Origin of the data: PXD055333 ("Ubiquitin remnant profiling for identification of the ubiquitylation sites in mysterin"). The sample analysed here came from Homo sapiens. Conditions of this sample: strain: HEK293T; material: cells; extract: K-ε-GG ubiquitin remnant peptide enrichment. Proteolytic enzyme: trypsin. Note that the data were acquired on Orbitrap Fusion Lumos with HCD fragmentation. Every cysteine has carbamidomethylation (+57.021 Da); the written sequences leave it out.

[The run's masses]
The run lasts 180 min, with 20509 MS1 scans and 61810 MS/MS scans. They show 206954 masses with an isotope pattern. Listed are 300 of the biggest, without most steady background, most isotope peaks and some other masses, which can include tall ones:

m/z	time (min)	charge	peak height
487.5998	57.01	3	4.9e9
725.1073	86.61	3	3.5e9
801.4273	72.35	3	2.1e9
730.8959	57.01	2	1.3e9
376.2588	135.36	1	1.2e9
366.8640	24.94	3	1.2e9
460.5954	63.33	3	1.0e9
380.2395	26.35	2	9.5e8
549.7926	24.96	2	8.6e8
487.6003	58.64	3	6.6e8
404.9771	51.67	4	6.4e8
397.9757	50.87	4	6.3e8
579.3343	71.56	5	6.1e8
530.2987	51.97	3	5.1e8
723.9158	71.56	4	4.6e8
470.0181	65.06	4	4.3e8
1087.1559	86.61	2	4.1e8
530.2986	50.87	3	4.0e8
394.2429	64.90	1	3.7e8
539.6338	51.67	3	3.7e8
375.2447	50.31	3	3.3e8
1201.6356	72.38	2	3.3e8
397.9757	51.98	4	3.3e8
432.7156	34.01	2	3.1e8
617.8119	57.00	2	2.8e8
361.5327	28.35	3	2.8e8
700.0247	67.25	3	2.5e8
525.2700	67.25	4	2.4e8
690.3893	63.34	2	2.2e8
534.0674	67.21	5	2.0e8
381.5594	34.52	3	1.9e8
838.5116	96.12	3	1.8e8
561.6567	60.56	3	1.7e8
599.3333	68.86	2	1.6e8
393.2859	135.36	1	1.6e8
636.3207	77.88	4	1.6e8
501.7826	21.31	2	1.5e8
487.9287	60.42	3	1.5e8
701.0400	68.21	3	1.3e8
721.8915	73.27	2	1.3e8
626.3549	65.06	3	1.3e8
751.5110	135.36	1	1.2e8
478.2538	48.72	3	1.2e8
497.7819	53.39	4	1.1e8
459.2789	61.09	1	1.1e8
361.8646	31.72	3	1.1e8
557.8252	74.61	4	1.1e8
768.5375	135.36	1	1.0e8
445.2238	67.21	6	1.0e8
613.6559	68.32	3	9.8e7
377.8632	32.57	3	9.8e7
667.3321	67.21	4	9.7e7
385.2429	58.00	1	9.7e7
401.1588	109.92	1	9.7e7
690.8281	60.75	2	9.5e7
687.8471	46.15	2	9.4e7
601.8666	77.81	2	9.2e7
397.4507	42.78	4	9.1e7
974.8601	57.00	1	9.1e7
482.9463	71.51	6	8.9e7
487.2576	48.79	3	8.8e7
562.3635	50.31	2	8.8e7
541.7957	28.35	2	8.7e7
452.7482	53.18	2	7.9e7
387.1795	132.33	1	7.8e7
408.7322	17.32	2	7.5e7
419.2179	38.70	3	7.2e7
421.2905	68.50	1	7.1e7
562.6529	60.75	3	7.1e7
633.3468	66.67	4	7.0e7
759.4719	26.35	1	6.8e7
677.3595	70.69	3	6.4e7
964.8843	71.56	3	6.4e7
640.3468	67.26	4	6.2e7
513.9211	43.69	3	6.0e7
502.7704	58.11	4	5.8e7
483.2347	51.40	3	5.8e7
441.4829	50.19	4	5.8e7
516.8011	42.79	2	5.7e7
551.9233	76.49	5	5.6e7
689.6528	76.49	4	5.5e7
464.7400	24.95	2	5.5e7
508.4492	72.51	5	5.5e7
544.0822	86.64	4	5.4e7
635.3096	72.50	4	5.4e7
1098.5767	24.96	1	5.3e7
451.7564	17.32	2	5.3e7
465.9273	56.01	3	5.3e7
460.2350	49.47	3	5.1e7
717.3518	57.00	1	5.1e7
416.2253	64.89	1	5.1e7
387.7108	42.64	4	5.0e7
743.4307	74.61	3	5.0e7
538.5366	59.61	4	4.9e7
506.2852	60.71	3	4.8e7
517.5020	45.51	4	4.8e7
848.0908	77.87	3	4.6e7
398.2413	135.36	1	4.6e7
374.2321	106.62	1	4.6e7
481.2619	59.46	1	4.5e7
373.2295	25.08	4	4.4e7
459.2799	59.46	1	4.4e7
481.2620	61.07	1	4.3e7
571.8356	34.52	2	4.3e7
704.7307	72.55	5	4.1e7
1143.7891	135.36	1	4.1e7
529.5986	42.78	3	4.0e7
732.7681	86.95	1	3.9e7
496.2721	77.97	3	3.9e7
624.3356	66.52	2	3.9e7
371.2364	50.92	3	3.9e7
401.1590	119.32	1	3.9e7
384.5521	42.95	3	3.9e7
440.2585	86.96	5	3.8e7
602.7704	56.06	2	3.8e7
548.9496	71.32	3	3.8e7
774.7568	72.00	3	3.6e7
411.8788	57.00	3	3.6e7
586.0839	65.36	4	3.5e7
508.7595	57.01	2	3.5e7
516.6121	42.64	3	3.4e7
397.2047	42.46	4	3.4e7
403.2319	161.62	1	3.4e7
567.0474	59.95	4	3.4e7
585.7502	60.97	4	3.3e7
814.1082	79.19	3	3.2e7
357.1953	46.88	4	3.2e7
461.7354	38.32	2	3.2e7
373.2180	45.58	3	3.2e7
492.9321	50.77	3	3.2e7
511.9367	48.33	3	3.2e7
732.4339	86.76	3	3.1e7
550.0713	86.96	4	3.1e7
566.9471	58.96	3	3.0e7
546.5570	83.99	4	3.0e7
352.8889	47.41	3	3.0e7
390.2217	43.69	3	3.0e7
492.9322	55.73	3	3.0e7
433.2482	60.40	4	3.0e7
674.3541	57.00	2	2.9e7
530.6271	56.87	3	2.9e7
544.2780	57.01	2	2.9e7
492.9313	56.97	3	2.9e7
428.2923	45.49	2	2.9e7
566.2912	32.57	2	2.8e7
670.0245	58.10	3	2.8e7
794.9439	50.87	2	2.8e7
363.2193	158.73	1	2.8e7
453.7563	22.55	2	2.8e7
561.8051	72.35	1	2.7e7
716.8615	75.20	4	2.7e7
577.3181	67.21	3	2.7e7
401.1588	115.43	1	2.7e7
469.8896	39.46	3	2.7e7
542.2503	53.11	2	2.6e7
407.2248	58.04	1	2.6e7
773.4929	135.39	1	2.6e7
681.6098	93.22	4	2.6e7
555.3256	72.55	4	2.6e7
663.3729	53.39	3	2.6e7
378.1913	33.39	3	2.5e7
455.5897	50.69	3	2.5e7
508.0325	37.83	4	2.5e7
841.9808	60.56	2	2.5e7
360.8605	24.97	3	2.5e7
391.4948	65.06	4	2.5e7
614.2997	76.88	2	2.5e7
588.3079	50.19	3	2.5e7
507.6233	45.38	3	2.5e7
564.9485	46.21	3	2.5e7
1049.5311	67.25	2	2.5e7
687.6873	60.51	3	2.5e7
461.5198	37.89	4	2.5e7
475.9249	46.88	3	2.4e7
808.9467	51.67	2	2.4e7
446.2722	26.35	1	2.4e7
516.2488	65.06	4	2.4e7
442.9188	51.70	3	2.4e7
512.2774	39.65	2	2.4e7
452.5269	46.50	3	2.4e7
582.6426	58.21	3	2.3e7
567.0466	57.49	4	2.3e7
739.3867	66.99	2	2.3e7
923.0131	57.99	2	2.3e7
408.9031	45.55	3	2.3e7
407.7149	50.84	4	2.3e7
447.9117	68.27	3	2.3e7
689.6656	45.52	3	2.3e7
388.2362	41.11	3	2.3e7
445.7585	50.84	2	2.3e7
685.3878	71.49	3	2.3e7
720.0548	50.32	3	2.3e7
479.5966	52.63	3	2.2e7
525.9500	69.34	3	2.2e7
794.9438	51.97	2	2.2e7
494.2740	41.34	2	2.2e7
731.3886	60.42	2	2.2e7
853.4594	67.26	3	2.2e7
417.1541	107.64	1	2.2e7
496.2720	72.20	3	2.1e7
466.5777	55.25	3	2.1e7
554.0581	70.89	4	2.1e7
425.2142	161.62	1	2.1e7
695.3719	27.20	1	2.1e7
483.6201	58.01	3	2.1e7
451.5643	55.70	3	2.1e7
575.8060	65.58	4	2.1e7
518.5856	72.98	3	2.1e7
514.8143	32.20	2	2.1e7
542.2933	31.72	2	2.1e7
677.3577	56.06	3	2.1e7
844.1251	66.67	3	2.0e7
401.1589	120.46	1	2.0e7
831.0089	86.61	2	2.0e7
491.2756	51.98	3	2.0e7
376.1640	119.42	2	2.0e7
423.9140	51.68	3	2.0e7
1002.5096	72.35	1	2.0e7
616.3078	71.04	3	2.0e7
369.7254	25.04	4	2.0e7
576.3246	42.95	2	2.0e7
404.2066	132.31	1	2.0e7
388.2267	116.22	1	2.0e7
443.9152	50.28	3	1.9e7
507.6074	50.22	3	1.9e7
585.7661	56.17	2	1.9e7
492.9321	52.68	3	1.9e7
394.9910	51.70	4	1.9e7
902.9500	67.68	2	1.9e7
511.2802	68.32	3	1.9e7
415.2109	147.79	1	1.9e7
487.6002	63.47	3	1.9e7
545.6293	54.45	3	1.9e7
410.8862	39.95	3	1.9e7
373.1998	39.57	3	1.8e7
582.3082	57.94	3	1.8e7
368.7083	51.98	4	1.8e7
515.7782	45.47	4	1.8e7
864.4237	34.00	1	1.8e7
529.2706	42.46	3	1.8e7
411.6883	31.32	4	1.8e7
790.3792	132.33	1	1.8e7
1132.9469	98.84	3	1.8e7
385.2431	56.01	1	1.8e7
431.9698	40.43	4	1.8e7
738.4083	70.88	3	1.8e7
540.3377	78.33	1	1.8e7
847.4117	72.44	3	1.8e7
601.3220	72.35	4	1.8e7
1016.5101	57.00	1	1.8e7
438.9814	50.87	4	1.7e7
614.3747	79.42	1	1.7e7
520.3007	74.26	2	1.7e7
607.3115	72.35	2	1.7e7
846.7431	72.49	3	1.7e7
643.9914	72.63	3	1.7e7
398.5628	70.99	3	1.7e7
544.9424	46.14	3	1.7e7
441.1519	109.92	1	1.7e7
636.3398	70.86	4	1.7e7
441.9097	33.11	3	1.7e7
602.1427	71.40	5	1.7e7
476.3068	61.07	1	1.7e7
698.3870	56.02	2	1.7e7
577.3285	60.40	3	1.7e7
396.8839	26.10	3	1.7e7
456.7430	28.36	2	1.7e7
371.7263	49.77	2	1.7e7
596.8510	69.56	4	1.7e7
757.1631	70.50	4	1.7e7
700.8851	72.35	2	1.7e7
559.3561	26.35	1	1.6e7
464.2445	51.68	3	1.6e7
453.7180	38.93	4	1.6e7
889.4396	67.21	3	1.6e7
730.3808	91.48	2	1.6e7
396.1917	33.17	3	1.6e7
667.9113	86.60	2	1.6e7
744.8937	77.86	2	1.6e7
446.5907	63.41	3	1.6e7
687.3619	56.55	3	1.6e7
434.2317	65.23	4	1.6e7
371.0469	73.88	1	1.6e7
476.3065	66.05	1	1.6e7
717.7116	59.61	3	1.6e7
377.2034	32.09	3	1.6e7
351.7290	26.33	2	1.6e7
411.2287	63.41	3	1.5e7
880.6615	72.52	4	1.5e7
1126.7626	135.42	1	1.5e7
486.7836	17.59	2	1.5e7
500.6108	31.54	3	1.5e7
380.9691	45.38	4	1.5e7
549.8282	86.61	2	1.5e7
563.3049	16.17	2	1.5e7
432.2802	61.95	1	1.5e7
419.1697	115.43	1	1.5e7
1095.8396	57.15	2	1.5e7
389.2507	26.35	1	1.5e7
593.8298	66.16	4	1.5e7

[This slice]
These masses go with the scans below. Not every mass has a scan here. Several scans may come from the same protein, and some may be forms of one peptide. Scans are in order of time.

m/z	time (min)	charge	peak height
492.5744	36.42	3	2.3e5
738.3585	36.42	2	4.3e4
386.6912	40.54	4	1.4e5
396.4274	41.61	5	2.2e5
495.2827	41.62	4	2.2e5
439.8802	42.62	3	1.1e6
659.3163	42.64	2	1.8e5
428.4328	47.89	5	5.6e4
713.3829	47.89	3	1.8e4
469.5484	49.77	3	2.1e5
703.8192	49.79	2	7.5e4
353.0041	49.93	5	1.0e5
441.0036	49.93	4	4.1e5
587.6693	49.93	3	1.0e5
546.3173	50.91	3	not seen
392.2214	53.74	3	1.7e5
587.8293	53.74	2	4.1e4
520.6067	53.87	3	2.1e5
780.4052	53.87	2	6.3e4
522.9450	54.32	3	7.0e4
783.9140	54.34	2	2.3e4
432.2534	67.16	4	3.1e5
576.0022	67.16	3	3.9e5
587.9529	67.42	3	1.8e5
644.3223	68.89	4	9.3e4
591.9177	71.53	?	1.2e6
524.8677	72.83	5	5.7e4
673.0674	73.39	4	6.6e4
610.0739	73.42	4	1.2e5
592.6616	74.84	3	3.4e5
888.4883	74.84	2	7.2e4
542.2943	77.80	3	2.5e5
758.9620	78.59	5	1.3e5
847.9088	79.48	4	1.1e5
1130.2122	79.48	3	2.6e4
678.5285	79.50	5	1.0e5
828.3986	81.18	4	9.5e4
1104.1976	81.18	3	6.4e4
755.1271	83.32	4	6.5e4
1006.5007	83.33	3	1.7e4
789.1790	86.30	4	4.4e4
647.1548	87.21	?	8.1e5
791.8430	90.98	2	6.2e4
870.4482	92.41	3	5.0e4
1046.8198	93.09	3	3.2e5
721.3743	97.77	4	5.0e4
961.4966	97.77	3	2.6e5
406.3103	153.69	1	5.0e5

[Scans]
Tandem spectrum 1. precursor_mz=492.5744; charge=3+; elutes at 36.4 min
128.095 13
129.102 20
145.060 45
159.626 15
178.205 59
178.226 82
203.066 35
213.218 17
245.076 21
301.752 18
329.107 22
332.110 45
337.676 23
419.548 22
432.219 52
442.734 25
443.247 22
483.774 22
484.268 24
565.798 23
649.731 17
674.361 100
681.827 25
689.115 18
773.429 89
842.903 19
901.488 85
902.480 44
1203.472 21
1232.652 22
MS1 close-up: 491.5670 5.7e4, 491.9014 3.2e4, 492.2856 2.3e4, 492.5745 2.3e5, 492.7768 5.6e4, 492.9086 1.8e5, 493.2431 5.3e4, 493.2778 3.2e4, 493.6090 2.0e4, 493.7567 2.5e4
What it could be:
1) SGSDEVQVK(+114.04)QER - probable, 90%
Peak assignments: {"y3 +QER": 432.219, "y4 +K(+114.04)": 674.361, "y5 +V": 773.429, "y6 +Q": 901.488, "b2 +SG": 145.060, "y6-NH3++": 442.734, "b4-H2O": 329.107, "internal-SDE": 332.110}

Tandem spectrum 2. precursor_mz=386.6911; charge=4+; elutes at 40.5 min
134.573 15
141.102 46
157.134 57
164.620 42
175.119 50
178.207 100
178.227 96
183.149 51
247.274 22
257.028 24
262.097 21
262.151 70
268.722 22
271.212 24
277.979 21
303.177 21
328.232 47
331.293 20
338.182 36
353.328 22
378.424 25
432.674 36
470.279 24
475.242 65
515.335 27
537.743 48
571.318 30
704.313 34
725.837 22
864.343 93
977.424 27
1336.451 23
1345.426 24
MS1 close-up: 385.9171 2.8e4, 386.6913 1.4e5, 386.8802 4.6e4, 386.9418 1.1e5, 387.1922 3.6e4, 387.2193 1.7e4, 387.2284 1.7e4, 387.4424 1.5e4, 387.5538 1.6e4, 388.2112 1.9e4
What it could be:
1) K(+114.04)INPICNDHYR - confident, 99%
Peak assignments: {"y1 +R": 175.119, "y2 +Y": 338.182, "y3 +H": 475.242, "y5 +ND": 704.313, "y6 +C": 864.343, "y6++": 432.674, "y7 +I": 977.424, "y8++ +P": 537.743, "a2": 328.232}

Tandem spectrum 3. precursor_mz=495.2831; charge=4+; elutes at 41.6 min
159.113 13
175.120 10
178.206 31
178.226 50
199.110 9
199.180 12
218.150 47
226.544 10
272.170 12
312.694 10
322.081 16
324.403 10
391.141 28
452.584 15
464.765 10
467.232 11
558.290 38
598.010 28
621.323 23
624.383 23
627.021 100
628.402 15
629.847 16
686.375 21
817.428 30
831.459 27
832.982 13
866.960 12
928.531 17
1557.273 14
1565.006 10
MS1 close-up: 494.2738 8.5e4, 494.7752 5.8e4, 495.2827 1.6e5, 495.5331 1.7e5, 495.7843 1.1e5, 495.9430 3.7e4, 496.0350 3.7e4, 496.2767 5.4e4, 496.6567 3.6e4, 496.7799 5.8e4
What it could be:
1) VSIRPAPETVK(+114.04)KPQDAK - likely, 75%
2) VSIRPAPETVKK(+114.04)PQDAK - unlikely, 15%
Peak assignments (first sequence): {"y2 +AK": 218.150, "y5 +PQD": 558.290, "y6 +K": 686.375, "y7 +K(+114.04)": 928.531, "y7++": 464.765, "y15+++": 598.010, "y16+++ +S": 627.021, "b6": 624.383, "b6++": 312.694, "y14-NH3++": 831.459, "a2": 159.113}

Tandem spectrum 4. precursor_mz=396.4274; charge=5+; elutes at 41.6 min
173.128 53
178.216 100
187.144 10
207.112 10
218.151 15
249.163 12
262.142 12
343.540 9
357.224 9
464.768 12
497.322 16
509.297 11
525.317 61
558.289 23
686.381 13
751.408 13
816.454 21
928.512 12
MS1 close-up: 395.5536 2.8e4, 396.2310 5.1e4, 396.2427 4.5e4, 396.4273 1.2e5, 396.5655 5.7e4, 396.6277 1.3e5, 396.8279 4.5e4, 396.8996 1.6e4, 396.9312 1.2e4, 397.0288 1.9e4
What it could be:
1) VSIRPAPETVK(+114.04)KPQDAK - likely, 80%
2) VSIRPAPETVKK(+114.04)PQDAK - unlikely, 10%
Peak assignments (first sequence): {"y2 +AK": 218.151, "y5 +PQD": 558.289, "y6 +K": 686.381, "y7 +K(+114.04)": 928.512, "y7++": 464.768}

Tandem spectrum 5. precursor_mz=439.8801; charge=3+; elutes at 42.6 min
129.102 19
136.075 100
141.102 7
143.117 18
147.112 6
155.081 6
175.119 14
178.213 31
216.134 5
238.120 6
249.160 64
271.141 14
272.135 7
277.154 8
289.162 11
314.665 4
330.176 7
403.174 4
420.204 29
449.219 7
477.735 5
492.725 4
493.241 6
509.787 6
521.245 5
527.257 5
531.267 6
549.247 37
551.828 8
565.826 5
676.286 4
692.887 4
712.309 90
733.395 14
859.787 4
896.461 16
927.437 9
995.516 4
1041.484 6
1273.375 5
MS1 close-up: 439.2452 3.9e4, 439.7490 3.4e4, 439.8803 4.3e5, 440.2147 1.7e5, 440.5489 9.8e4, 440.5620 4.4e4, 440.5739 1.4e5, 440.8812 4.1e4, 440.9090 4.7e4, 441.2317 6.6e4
What it could be:
1) YISK(+114.04)YEMNR - confident, 99%
Peak assignments: {"y1 +R": 175.119, "y2 +N": 289.162, "y3 +M": 420.204, "y4 +E": 549.247, "y5 +Y": 712.309, "y6++ +K(+114.04)": 477.735, "y7 +S": 1041.484, "y7++": 521.245, "b2 +YI": 277.154, "y2-NH3": 272.135, "y3-NH3": 403.174, "a2": 249.160, "internal-SK(+114.04)": 330.176, "internal-SK(+114.04)Y": 493.241, "imm(Y)": 136.075}

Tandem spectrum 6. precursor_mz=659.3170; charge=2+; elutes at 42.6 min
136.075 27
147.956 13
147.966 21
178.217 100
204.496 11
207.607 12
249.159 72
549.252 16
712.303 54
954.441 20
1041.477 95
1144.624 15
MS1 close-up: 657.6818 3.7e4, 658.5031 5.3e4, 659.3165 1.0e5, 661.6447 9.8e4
Same neutral mass as scan 5, at another charge and at about the same time. The peaks in common include that scan's y4, y5 and y7.
What it could be:
1) YISK(+114.04)YEMNR - confident, 99%
Peak assignments: {"y4": 549.252, "y5 +Y": 712.303, "y6 +K(+114.04)": 954.441, "y7 +S": 1041.477, "a2": 249.159, "imm(Y)": 136.075}

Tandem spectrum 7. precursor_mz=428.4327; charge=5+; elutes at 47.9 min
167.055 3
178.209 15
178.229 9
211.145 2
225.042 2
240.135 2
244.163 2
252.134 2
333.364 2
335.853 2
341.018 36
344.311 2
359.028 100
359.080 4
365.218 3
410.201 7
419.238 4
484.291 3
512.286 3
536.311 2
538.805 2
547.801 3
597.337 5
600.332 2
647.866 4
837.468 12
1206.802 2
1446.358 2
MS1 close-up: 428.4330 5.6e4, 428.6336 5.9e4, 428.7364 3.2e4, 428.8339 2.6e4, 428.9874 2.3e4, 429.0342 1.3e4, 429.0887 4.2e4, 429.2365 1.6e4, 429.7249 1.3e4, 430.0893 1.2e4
What it could be:
1) LPPGFSASSTVEKPSK(+114.04)VHR - probable, 90%
Peak assignments: {"y6": 837.468, "y6++": 419.238, "y8++ +EK": 547.801, "y9++ +V": 597.337, "y10++ +T": 647.866, "b2 +LP": 211.145, "b4 +PG": 365.218, "b5 +F": 512.286, "y8-H2O++": 538.805, "a5": 484.291}

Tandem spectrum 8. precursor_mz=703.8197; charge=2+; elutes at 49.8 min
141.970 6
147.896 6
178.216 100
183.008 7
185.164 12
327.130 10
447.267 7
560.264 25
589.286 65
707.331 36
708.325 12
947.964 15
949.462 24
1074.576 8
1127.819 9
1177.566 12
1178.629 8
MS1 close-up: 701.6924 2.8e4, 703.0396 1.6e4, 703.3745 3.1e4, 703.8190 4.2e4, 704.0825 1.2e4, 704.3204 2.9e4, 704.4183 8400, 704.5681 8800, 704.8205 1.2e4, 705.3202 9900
What it could be:
1) DNPMK(+114.04)FPCQR - confident, 99%
Peak assignments: {"y4": 560.264, "y5 +F": 707.331, "y6 +K(+114.04)": 949.462, "y8 +PM": 1177.566, "y8++": 589.286, "b3 +DNP": 327.130}

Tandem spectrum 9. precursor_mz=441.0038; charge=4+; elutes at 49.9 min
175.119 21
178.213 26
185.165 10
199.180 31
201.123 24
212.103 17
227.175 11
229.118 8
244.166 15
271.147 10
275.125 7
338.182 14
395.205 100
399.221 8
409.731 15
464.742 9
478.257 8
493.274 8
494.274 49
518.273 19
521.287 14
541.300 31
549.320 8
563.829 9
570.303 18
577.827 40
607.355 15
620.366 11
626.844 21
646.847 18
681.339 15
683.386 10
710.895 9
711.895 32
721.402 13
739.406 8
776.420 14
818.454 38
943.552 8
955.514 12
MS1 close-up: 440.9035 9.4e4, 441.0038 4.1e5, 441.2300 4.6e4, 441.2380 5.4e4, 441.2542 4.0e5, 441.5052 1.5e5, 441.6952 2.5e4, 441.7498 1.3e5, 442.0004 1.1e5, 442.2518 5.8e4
What it could be:
1) ILK(+114.04)SLHHPNIVGYR - confident, 99%
Peak assignments: {"y1 +R": 175.119, "y2 +Y": 338.182, "y3 +G": 395.205, "y4 +V": 494.274, "y5 +I": 607.355, "y6 +N": 721.402, "y7 +P": 818.454, "y7++": 409.731, "y8 +H": 955.514, "y8++": 478.257, "y11++ +SLH": 646.847, "b2 +IL": 227.175, "b7": 943.552, "b9++ +PN": 577.827, "a2": 199.180, "internal-SL": 201.123, "internal-PN": 212.103, "internal-HH": 275.125}

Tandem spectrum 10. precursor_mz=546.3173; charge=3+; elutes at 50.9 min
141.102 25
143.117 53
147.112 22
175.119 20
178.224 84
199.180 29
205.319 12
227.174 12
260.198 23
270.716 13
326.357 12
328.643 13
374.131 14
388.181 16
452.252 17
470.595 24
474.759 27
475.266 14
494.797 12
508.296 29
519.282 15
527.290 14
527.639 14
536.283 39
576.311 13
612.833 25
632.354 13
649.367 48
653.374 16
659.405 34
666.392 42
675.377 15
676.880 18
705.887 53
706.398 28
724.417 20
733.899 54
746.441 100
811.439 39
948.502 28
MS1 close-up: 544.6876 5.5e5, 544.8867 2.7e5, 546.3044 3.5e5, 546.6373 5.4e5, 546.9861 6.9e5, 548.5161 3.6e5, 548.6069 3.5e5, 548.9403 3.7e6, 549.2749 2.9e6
What it could be:
1) LLHGDIK(+114.04)SSNVVIK - confident, 99%
Peak assignments: {"y1 +K": 147.112, "y2 +I": 260.198, "y6": 659.405, "y7 +S": 746.441, "y8++ +K(+114.04)": 494.797, "y12++": 705.887, "b2 +LL": 227.174, "b5 +HGD": 536.283, "b6 +I": 649.367, "a2": 199.180, "internal-SSNV": 388.181}

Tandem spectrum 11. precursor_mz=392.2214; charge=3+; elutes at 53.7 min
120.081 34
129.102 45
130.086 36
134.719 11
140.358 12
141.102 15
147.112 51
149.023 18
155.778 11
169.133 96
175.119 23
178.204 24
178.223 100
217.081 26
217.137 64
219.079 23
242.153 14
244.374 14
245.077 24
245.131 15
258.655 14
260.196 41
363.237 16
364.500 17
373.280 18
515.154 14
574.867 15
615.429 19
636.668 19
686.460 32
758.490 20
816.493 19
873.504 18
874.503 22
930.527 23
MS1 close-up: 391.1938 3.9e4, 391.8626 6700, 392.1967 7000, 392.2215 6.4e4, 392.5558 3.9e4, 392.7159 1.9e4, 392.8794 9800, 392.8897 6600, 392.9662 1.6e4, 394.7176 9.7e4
What it could be:
1) LMDEAK(+114.04)ILK - confident, 99%
Peak assignments: {"y1 +K": 147.112, "y2 +L": 260.196, "y3 +I": 373.280, "y4 +K(+114.04)": 615.429, "y5 +A": 686.460, "y7 +DE": 930.527, "b2 +LM": 245.131, "y1-H2O": 129.102, "y1-NH3": 130.086, "a2": 217.137}

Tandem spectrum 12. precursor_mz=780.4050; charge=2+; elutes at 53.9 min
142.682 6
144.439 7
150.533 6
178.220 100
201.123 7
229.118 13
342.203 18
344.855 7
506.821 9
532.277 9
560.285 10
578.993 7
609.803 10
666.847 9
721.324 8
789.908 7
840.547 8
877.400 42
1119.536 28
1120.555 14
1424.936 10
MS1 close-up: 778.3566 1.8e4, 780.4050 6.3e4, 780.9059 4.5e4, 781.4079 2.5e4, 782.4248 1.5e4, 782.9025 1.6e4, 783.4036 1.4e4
What it could be:
1) DILVK(+114.04)GVDESGASR - probable, 90%
Peak assignments: {"y9": 877.400, "y10 +K(+114.04)": 1119.536, "y11++ +V": 609.803, "b2 +DI": 229.118, "b3 +L": 342.203, "a2": 201.123}

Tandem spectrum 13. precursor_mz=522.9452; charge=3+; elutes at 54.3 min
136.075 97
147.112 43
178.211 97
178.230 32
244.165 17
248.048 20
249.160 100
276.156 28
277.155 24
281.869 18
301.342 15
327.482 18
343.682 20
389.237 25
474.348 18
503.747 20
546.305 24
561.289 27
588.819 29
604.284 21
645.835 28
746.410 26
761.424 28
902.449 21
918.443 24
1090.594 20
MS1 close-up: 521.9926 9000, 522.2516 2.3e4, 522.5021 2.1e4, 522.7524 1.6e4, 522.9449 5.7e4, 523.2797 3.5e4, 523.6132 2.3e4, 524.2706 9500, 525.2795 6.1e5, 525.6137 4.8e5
What it could be:
1) YIAESK(+114.04)CLVIEK - confident, 99%
Peak assignments: {"y1 +K": 147.112, "y2 +E": 276.156, "y3 +I": 389.237, "y6 +CLV": 761.424, "y8 +SK(+114.04)": 1090.594, "y10++ +AE": 645.835, "b2 +YI": 277.155, "a2": 249.160, "imm(Y)": 136.075}

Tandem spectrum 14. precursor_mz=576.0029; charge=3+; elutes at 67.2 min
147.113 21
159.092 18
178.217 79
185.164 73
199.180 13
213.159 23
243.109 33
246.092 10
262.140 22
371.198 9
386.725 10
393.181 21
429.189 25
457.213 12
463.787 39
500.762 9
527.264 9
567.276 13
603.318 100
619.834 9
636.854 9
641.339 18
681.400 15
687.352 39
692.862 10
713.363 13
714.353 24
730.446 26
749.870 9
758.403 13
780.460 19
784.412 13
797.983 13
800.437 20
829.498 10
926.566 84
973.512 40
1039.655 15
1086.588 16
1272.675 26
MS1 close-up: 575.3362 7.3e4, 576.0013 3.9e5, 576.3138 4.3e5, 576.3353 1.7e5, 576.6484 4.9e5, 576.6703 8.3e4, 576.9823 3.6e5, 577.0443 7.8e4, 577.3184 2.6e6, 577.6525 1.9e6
What it could be:
1) MNVDKVIPVEK(+114.04)LVK - probable, 90%
2) MNVDKVIPVEKLVK(+114.04) - unlikely, 10%
Peak assignments (first sequence): {"y1 +K": 147.113, "y5": 730.446, "y7 +PV": 926.566, "y7++": 463.787, "y8 +I": 1039.655, "y13++": 797.983, "b2 +MN": 246.092, "b6": 687.352, "b7 +I": 800.437, "internal-PVEK(+114.04)LV": 780.460}

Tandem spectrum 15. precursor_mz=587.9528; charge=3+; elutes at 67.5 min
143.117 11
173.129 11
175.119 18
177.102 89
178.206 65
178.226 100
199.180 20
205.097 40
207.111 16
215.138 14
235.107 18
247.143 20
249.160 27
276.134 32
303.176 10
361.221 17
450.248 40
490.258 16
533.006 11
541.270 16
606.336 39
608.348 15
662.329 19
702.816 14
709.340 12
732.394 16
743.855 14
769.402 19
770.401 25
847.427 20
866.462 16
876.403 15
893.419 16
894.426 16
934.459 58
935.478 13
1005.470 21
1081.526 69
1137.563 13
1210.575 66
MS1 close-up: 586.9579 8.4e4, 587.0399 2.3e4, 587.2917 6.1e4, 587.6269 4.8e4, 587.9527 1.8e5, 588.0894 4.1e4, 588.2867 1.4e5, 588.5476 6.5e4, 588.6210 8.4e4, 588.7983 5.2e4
What it could be:
1) GFAYIEFSDK(+114.04)ESVR - confident, 99%
Peak assignments: {"y1 +R": 175.119, "y3 +SV": 361.221, "y4 +E": 490.258, "y5 +K(+114.04)": 732.394, "y6 +D": 847.427, "y7 +S": 934.459, "y8 +F": 1081.526, "y8++": 541.270, "y9 +E": 1210.575, "y10++ +I": 662.329, "y11++ +Y": 743.855, "b2 +GF": 205.097, "b3 +A": 276.134, "a2": 177.102, "internal-AY-CO": 207.111, "internal-AY": 235.107}

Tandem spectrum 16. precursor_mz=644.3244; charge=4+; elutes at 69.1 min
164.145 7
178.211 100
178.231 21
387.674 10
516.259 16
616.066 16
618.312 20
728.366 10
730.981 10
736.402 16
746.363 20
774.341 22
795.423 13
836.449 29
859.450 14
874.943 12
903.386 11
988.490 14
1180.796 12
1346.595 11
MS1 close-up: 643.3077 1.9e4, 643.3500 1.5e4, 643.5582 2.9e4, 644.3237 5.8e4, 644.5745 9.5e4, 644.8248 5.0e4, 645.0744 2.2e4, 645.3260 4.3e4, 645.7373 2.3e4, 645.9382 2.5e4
What it could be:
1) VREMEEEAEKLK(+114.04)ELQNEVEK - possible, 45%
2) VREMEEEAEK(+114.04)LKELQNEVEK - possible, 45%
Peak assignments (first sequence): {"y5": 618.312, "y6 +Q": 746.363, "y7 +L": 859.450, "y8 +E": 988.490, "y11++ +KLK(+114.04)": 736.402, "y13++ +AE": 836.449, "b4": 516.259, "b6 +EE": 774.341, "b6++": 387.674, "b7 +E": 903.386, "y6-H2O": 728.366}

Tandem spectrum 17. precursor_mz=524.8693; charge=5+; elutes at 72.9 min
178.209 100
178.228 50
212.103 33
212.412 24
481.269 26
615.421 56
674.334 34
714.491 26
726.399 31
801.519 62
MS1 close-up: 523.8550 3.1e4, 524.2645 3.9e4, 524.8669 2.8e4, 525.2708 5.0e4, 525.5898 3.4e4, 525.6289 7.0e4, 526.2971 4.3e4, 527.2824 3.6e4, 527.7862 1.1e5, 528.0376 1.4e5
What it could be:
1) SSSVACSAALDCDPIWVSVLLK(+114.04)K - possible, 50%
2) SSSVACSAALDCDPIWVSVLLKK(+114.04) - unlikely, 10%
Peak assignments (first sequence): {"y4": 615.421, "y5 +V": 714.491, "y6 +S": 801.519}

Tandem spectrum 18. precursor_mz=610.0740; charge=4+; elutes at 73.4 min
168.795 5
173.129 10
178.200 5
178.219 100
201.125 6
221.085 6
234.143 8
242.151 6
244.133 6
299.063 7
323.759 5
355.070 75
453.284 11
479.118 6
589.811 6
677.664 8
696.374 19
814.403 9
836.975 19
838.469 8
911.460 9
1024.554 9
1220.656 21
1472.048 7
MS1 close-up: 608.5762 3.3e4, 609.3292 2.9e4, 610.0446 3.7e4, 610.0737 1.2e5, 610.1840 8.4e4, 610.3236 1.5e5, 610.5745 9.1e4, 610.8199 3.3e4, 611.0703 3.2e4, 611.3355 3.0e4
What it could be:
1) ASDGSFSLPLK(+114.04)PVISQPIHDSK - probable, 90%
Peak assignments: {"y2 +SK": 234.143, "y6": 696.374, "y8 +SQ": 911.460, "y9 +I": 1024.554, "y11 +PV": 1220.656, "y14++ +PLK(+114.04)": 836.975, "internal-PLK(+114.04)": 453.284}

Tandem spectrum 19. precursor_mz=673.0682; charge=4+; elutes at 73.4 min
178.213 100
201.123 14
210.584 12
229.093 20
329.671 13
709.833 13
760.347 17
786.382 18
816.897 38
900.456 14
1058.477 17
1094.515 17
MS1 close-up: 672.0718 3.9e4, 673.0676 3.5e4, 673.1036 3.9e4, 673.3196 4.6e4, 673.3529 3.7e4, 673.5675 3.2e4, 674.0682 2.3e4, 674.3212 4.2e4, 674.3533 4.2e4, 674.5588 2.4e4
What it could be:
1) NNLCPSGSNIISNLFK(+114.04)EDCHQK - possible, 50%
2) NNLCPSGSNIISNLFKEDCHQK(+114.04) - unlikely, 5%
Peak assignments (first sequence): {"y7": 1058.477, "y11++": 760.347, "y12++ +I": 816.897, "y18++": 1094.515, "b2 +NN": 229.093}

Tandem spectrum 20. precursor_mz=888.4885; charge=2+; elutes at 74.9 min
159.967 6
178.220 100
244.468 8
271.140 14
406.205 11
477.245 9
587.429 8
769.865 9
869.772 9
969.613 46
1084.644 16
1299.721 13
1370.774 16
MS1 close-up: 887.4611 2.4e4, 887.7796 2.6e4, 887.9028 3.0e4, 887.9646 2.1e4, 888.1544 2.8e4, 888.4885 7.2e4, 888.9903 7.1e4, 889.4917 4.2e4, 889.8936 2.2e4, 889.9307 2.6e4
What it could be:
1) YK(+114.04)ASQDPFPAAIILK - probable, 90%
Peak assignments: {"y9": 969.613, "y10 +D": 1084.644, "y12 +SQ": 1299.721, "y13 +A": 1370.774, "b2 +YK(+114.04)": 406.205, "b3 +A": 477.245}

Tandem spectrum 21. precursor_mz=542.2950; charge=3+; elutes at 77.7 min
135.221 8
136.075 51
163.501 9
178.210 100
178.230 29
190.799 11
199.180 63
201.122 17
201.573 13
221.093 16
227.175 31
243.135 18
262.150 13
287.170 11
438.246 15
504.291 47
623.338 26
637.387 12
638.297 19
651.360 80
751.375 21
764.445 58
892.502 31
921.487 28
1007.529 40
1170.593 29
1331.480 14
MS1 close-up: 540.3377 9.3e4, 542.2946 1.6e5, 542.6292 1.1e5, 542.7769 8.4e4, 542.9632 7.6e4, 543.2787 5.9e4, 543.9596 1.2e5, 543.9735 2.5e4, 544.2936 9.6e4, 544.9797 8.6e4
What it could be:
1) LLEVYDQLFK(+114.04)SR - confident, 99%
Peak assignments: {"y2 +SR": 262.150, "y3 +K(+114.04)": 504.291, "y4 +F": 651.360, "y5 +L": 764.445, "y6 +Q": 892.502, "y7 +D": 1007.529, "y8 +Y": 1170.593, "b2 +LL": 227.175, "y6-NH3++": 438.246, "a2": 199.180, "internal-LE": 243.135, "imm(Y)": 136.075}

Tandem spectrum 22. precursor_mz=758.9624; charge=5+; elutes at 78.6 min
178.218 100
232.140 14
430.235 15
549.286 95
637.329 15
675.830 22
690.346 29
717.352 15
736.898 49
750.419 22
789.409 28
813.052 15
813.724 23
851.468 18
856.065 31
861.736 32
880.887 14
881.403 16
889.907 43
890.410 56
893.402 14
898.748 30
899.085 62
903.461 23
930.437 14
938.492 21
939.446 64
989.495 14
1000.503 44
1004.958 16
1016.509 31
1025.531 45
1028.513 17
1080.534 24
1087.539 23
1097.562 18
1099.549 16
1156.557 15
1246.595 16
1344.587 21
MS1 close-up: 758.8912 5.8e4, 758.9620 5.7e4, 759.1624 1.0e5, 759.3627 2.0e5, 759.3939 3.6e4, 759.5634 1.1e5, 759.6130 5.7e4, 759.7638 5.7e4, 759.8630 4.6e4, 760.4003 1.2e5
What it could be:
1) MDRYDK(+114.04)SNILWDKEHIYDEQPPNVEEWVK - probable, 85%
Peak assignments: {"y5": 690.346, "y6 +V": 789.409, "y7 +N": 903.461, "y8 +P": 1000.503, "y9 +P": 1097.562, "y9++": 549.286, "b10++": 675.830, "b13++ +WDK": 890.410, "b18+++": 813.052, "b19+++ +E": 856.065, "b20+++ +Q": 898.748, "y9-NH3": 1080.534, "b20+++ 13C": 899.085}

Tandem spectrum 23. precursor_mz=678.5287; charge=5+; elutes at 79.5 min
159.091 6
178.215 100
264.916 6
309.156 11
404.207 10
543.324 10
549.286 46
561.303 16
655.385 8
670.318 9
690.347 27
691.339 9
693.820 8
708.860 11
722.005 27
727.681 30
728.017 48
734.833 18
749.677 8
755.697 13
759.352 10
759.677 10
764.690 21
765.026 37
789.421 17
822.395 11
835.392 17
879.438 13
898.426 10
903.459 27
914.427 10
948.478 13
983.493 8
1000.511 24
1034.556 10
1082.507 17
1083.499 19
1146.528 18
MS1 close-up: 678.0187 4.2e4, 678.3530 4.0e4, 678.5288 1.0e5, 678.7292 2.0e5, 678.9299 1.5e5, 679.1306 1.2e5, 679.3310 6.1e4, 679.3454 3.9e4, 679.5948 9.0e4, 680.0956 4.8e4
Against scan 22, this peptide measures about 402.17 Da lighter. Shared peaks include that scan's y5, y6, y7, y8 and y9++. Shifted by that mass, divided by the ion's charge: that scan's b19+++ to 722.005 (b16+++ here), b20+++ to 764.690 (b17+++ here).
What it could be:
1) YDK(+114.04)SNILWDKEHIYDEQPPNVEEWVK - probable, 90%
Peak assignments: {"y4": 561.303, "y5 +E": 690.347, "y6 +V": 789.421, "y7 +N": 903.459, "y8 +P": 1000.511, "y9++ +P": 549.286, "b6": 835.392, "b7 +L": 948.478, "b12++": 822.395, "b16++": 1082.507, "b16+++": 722.005, "b17++ +Q": 1146.528, "b17+++": 764.690, "y8-NH3": 983.493, "internal-PPN": 309.156, "imm(W)": 159.091, "b17+++ 13C": 765.026}

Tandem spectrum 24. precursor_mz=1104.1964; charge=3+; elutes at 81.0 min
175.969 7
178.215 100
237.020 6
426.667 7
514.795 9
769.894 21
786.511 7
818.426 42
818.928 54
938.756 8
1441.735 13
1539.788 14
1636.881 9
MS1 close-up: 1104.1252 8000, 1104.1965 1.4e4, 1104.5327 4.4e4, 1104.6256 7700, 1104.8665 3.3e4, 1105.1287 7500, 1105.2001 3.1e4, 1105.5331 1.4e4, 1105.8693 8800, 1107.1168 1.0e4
What it could be:
1) ELQNEVEK(+114.04)QMNMSPPPGNAGPVIMSIEEK - possible, 60%
Peak assignments: {"y14": 1441.735, "y15++ +P": 769.894, "y16++ +P": 818.426, "y16++ 13C": 818.928}

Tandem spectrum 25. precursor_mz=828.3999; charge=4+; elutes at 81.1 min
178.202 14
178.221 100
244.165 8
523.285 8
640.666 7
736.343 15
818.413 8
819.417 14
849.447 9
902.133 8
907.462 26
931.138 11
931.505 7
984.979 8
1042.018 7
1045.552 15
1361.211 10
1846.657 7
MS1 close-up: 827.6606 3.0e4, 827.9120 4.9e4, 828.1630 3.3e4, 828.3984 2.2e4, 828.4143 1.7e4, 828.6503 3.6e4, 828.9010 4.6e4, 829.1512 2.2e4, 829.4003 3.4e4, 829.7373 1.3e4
What it could be:
1) ELQNEVEK(+114.04)QMNMSPPPGNAGPVIMSIEEK - possible, 60%
Peak assignments: {"y6": 736.343, "y7 +I": 849.447, "y9 +PV": 1045.552, "y9++": 523.285, "y16++": 818.413}

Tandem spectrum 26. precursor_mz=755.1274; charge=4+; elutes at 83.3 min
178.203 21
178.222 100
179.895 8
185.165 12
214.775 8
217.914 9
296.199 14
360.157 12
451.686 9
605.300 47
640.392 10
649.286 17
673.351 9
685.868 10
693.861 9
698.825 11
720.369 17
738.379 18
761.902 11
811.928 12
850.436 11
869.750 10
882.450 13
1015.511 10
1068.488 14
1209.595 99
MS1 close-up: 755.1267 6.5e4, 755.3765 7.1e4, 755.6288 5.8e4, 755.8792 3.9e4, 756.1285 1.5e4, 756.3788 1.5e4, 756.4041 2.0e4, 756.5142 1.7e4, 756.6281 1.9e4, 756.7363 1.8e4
What it could be:
1) ETAHSVLGSDANDVVITVPFDFGEK(+114.04)QK - probable, 85%
Peak assignments: {"y6": 850.436, "y9 +PFD": 1209.595, "y9++": 605.300, "y12++ +ITV": 761.902, "b7": 738.379, "b11": 1068.488, "b13++ +ND": 649.286, "b14++ +V": 698.825, "b7-H2O": 720.369, "internal-PFD": 360.157}

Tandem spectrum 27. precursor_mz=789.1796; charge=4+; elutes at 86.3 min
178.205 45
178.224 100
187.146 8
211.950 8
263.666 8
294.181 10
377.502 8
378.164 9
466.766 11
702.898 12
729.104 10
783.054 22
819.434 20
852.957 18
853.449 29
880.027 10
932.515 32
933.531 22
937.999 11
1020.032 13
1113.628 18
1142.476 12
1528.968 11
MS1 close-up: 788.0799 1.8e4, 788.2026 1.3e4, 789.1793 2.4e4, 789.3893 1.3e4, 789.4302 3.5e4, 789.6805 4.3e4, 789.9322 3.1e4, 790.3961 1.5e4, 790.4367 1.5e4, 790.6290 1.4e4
What it could be:
1) LIHEPSAALLAYGIGQDSPTGK(+114.04)SNILVFK - possible, 60%
Peak assignments: {"y2 +FK": 294.181, "y12++": 702.898, "y15++ +GQD": 852.957, "y17++ +GI": 937.999, "b8": 819.434, "b9 +L": 932.515, "b9++": 466.766}

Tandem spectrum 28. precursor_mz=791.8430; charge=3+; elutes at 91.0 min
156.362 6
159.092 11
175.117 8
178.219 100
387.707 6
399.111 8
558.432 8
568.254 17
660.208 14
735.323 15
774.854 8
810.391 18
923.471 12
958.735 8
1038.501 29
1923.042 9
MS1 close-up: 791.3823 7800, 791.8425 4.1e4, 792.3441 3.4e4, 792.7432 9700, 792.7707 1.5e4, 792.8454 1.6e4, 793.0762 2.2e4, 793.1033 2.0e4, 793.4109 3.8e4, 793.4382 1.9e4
What it could be: not identified

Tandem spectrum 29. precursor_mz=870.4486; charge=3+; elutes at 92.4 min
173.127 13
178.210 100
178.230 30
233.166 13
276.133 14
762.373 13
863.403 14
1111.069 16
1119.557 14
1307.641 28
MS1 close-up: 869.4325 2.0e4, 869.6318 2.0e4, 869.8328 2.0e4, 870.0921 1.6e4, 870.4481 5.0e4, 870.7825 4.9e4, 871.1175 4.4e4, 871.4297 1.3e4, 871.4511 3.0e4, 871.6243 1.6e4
What it could be:
1) LFQTNTELLELTTK(+114.04)TIEESER - possible, 60%
Peak assignments: {"y6": 762.373, "y7 +T": 863.403, "y10 +TTK(+114.04)": 1307.641, "y18++": 1111.069, "a2": 233.166}

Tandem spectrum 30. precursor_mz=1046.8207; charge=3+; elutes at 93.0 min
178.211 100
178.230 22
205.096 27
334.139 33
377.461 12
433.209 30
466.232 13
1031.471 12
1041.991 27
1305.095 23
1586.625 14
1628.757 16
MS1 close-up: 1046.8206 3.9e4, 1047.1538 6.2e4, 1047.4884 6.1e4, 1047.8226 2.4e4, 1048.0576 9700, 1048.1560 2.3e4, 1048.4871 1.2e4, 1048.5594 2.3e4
What it could be:
1) GFEVIYMSEPIDEYCVQQLK(+114.04)EFDGK - probable, 90%
Peak assignments: {"y4": 466.232, "y12": 1628.757, "y16++": 1041.991, "b2 +GF": 205.096, "b3 +E": 334.139, "b4 +V": 433.209}

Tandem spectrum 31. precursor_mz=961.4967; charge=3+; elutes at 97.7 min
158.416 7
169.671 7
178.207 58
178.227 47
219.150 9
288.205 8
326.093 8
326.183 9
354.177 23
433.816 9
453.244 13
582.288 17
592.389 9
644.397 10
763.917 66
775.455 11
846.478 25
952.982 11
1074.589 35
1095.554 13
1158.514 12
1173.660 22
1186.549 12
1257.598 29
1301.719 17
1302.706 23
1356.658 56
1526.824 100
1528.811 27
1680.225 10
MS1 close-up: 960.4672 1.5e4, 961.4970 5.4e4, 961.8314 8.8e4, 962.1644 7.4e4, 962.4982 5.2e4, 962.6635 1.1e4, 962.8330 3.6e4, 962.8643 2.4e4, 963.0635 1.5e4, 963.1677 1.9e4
What it could be:
1) AVK(+114.04)NAIDDGCVVPGAGAVEVAMAEALIK - probable, 90%
Peak assignments: {"y6": 644.397, "y8 +AM": 846.478, "y10 +EV": 1074.589, "y11 +V": 1173.660, "y13 +GA": 1301.719, "y16 +PGA": 1526.824, "y16++": 763.917, "b10": 1158.514, "b11 +V": 1257.598, "b12 +V": 1356.658, "internal-PGAGA": 354.177, "internal-PGAGAV": 453.244}

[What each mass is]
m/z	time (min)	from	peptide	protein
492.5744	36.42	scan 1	SGSDEVQVK(+114.04)QER	C3 of Bos taurus, a contaminant
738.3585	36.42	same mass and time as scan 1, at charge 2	SGSDEVQVK(+114.04)QER	C3 of Bos taurus, a contaminant
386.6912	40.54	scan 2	K(+114.04)INPICNDHYR	PBK
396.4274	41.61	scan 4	VSIRPAPETVK(+114.04)KPQDAK (site uncertain)	C3 of Bos taurus, a contaminant
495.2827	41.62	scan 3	VSIRPAPETVK(+114.04)KPQDAK (site uncertain)	C3 of Bos taurus, a contaminant
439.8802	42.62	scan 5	YISK(+114.04)YEMNR	C3 of Bos taurus, a contaminant
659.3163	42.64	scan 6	YISK(+114.04)YEMNR	C3 of Bos taurus, a contaminant
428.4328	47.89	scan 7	LPPGFSASSTVEKPSK(+114.04)VHR	NUP155
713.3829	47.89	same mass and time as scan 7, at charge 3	LPPGFSASSTVEKPSK(+114.04)VHR	NUP155
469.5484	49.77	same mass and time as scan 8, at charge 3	DNPMK(+114.04)FPCQR	C3 of Bos taurus, a contaminant
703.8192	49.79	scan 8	DNPMK(+114.04)FPCQR	C3 of Bos taurus, a contaminant
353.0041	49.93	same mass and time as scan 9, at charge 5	ILK(+114.04)SLHHPNIVGYR	PBK
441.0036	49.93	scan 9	ILK(+114.04)SLHHPNIVGYR	PBK
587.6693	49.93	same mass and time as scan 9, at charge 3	ILK(+114.04)SLHHPNIVGYR	PBK
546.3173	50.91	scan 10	LLHGDIK(+114.04)SSNVVIK	PBK
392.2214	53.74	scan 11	LMDEAK(+114.04)ILK	PBK
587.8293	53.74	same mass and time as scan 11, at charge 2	LMDEAK(+114.04)ILK	PBK
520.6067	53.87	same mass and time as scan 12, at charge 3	DILVK(+114.04)GVDESGASR	HSPA14
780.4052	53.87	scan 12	DILVK(+114.04)GVDESGASR	HSPA14
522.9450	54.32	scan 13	YIAESK(+114.04)CLVIEK	HSPA14
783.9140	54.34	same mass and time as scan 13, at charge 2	YIAESK(+114.04)CLVIEK	HSPA14
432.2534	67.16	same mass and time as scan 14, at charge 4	MNVDKVIPVEK(+114.04)LVK (site uncertain)	MAPRE2
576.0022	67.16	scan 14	MNVDKVIPVEK(+114.04)LVK (site uncertain)	MAPRE2
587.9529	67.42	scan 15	GFAYIEFSDK(+114.04)ESVR	PABPN1 (or a close relative)
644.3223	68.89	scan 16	VREMEEEAEKLK(+114.04)ELQNEVEK (site uncertain)	PABPN1 (or a close relative)
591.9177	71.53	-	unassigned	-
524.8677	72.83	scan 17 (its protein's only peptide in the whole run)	SSSVACSAALDCDPIWVSVLLK(+114.04)K (only a guess)	RP1L1, if the peptide is right (rests on one peptide)
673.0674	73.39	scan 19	NNLCPSGSNIISNLFK(+114.04)EDCHQK (uncertain)	CD81, if the peptide is right
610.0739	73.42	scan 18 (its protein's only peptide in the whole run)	ASDGSFSLPLK(+114.04)PVISQPIHDSK	NFKB2 (rests on one peptide)
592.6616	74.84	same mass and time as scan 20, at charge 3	YK(+114.04)ASQDPFPAAIILK	PBK
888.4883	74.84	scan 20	YK(+114.04)ASQDPFPAAIILK	PBK
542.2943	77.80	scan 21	LLEVYDQLFK(+114.04)SR	NUP155
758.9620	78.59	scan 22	MDRYDK(+114.04)SNILWDKEHIYDEQPPNVEEWVK	OCLN
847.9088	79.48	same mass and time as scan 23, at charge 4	YDK(+114.04)SNILWDKEHIYDEQPPNVEEWVK	OCLN
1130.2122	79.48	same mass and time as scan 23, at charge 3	YDK(+114.04)SNILWDKEHIYDEQPPNVEEWVK	OCLN
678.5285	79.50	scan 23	YDK(+114.04)SNILWDKEHIYDEQPPNVEEWVK	OCLN
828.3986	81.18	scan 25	ELQNEVEK(+114.04)QMNMSPPPGNAGPVIMSIEEK (uncertain)	PABPN1 (or a close relative), if the peptide is right
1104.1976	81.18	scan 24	ELQNEVEK(+114.04)QMNMSPPPGNAGPVIMSIEEK (uncertain)	PABPN1 (or a close relative), if the peptide is right
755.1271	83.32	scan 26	ETAHSVLGSDANDVVITVPFDFGEK(+114.04)QK	HSPA14
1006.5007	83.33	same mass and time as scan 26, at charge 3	ETAHSVLGSDANDVVITVPFDFGEK(+114.04)QK	HSPA14
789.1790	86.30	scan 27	LIHEPSAALLAYGIGQDSPTGK(+114.04)SNILVFK (uncertain)	HSPA14, if the peptide is right
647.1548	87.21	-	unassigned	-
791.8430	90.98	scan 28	unassigned	-
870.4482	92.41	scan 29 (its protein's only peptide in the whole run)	LFQTNTELLELTTK(+114.04)TIEESER (uncertain)	ATP11C, if the peptide is right (rests on one peptide)
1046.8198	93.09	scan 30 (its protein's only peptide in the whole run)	GFEVIYMSEPIDEYCVQQLK(+114.04)EFDGK	HSP90AB4P (rests on one peptide)
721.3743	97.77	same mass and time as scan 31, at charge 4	AVK(+114.04)NAIDDGCVVPGAGAVEVAMAEALIK	CCT6A
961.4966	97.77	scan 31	AVK(+114.04)NAIDDGCVVPGAGAVEVAMAEALIK	CCT6A
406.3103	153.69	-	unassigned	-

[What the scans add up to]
- Scans 1, 3, 4, 5, 6 and 8: 4 peptides of Complement C3 (C3, Q2UVX4, Bos taurus), a common contaminant. These scans cover residues 698-707, 1364-1380, 1427-1435 and 1569-1580 of its 1661 residues.
- Scans 2, 9, 10, 11 and 20: 5 peptides of Lymphokine-activated killer T-cell-originated protein kinase (PBK, Q96KB5). These scans cover residues 65-75, 82-101, 131-145 and 163-176 of its 322 residues.
- Scans 7 and 21: 2 peptides of Nuclear pore complex protein Nup155 (NUP155, O75694). These scans cover residues 392-410 and 1299-1310 of its 1391 residues.
- Scans 12, 13 and 26: 3 peptides of Heat shock 70 kDa protein 14 (HSPA14, Q0VDF9). These scans cover residues 83-94, 126-152 and 398-411 of its 509 residues. Scan 27 may belong here too.
- Scans 15 and 16: 2 peptides of Polyadenylate-binding protein 2 (PABPN1, Q86U42). These scans cover residues 126-145 and 214-227 of its 306 residues. Each could also come from a close relative. Scans 24 and 25 may belong here too.
- Scans 22 and 23: 2 peptides of Occludin (OCLN, Q16625). These scans cover residues 271-299 of its 522 residues.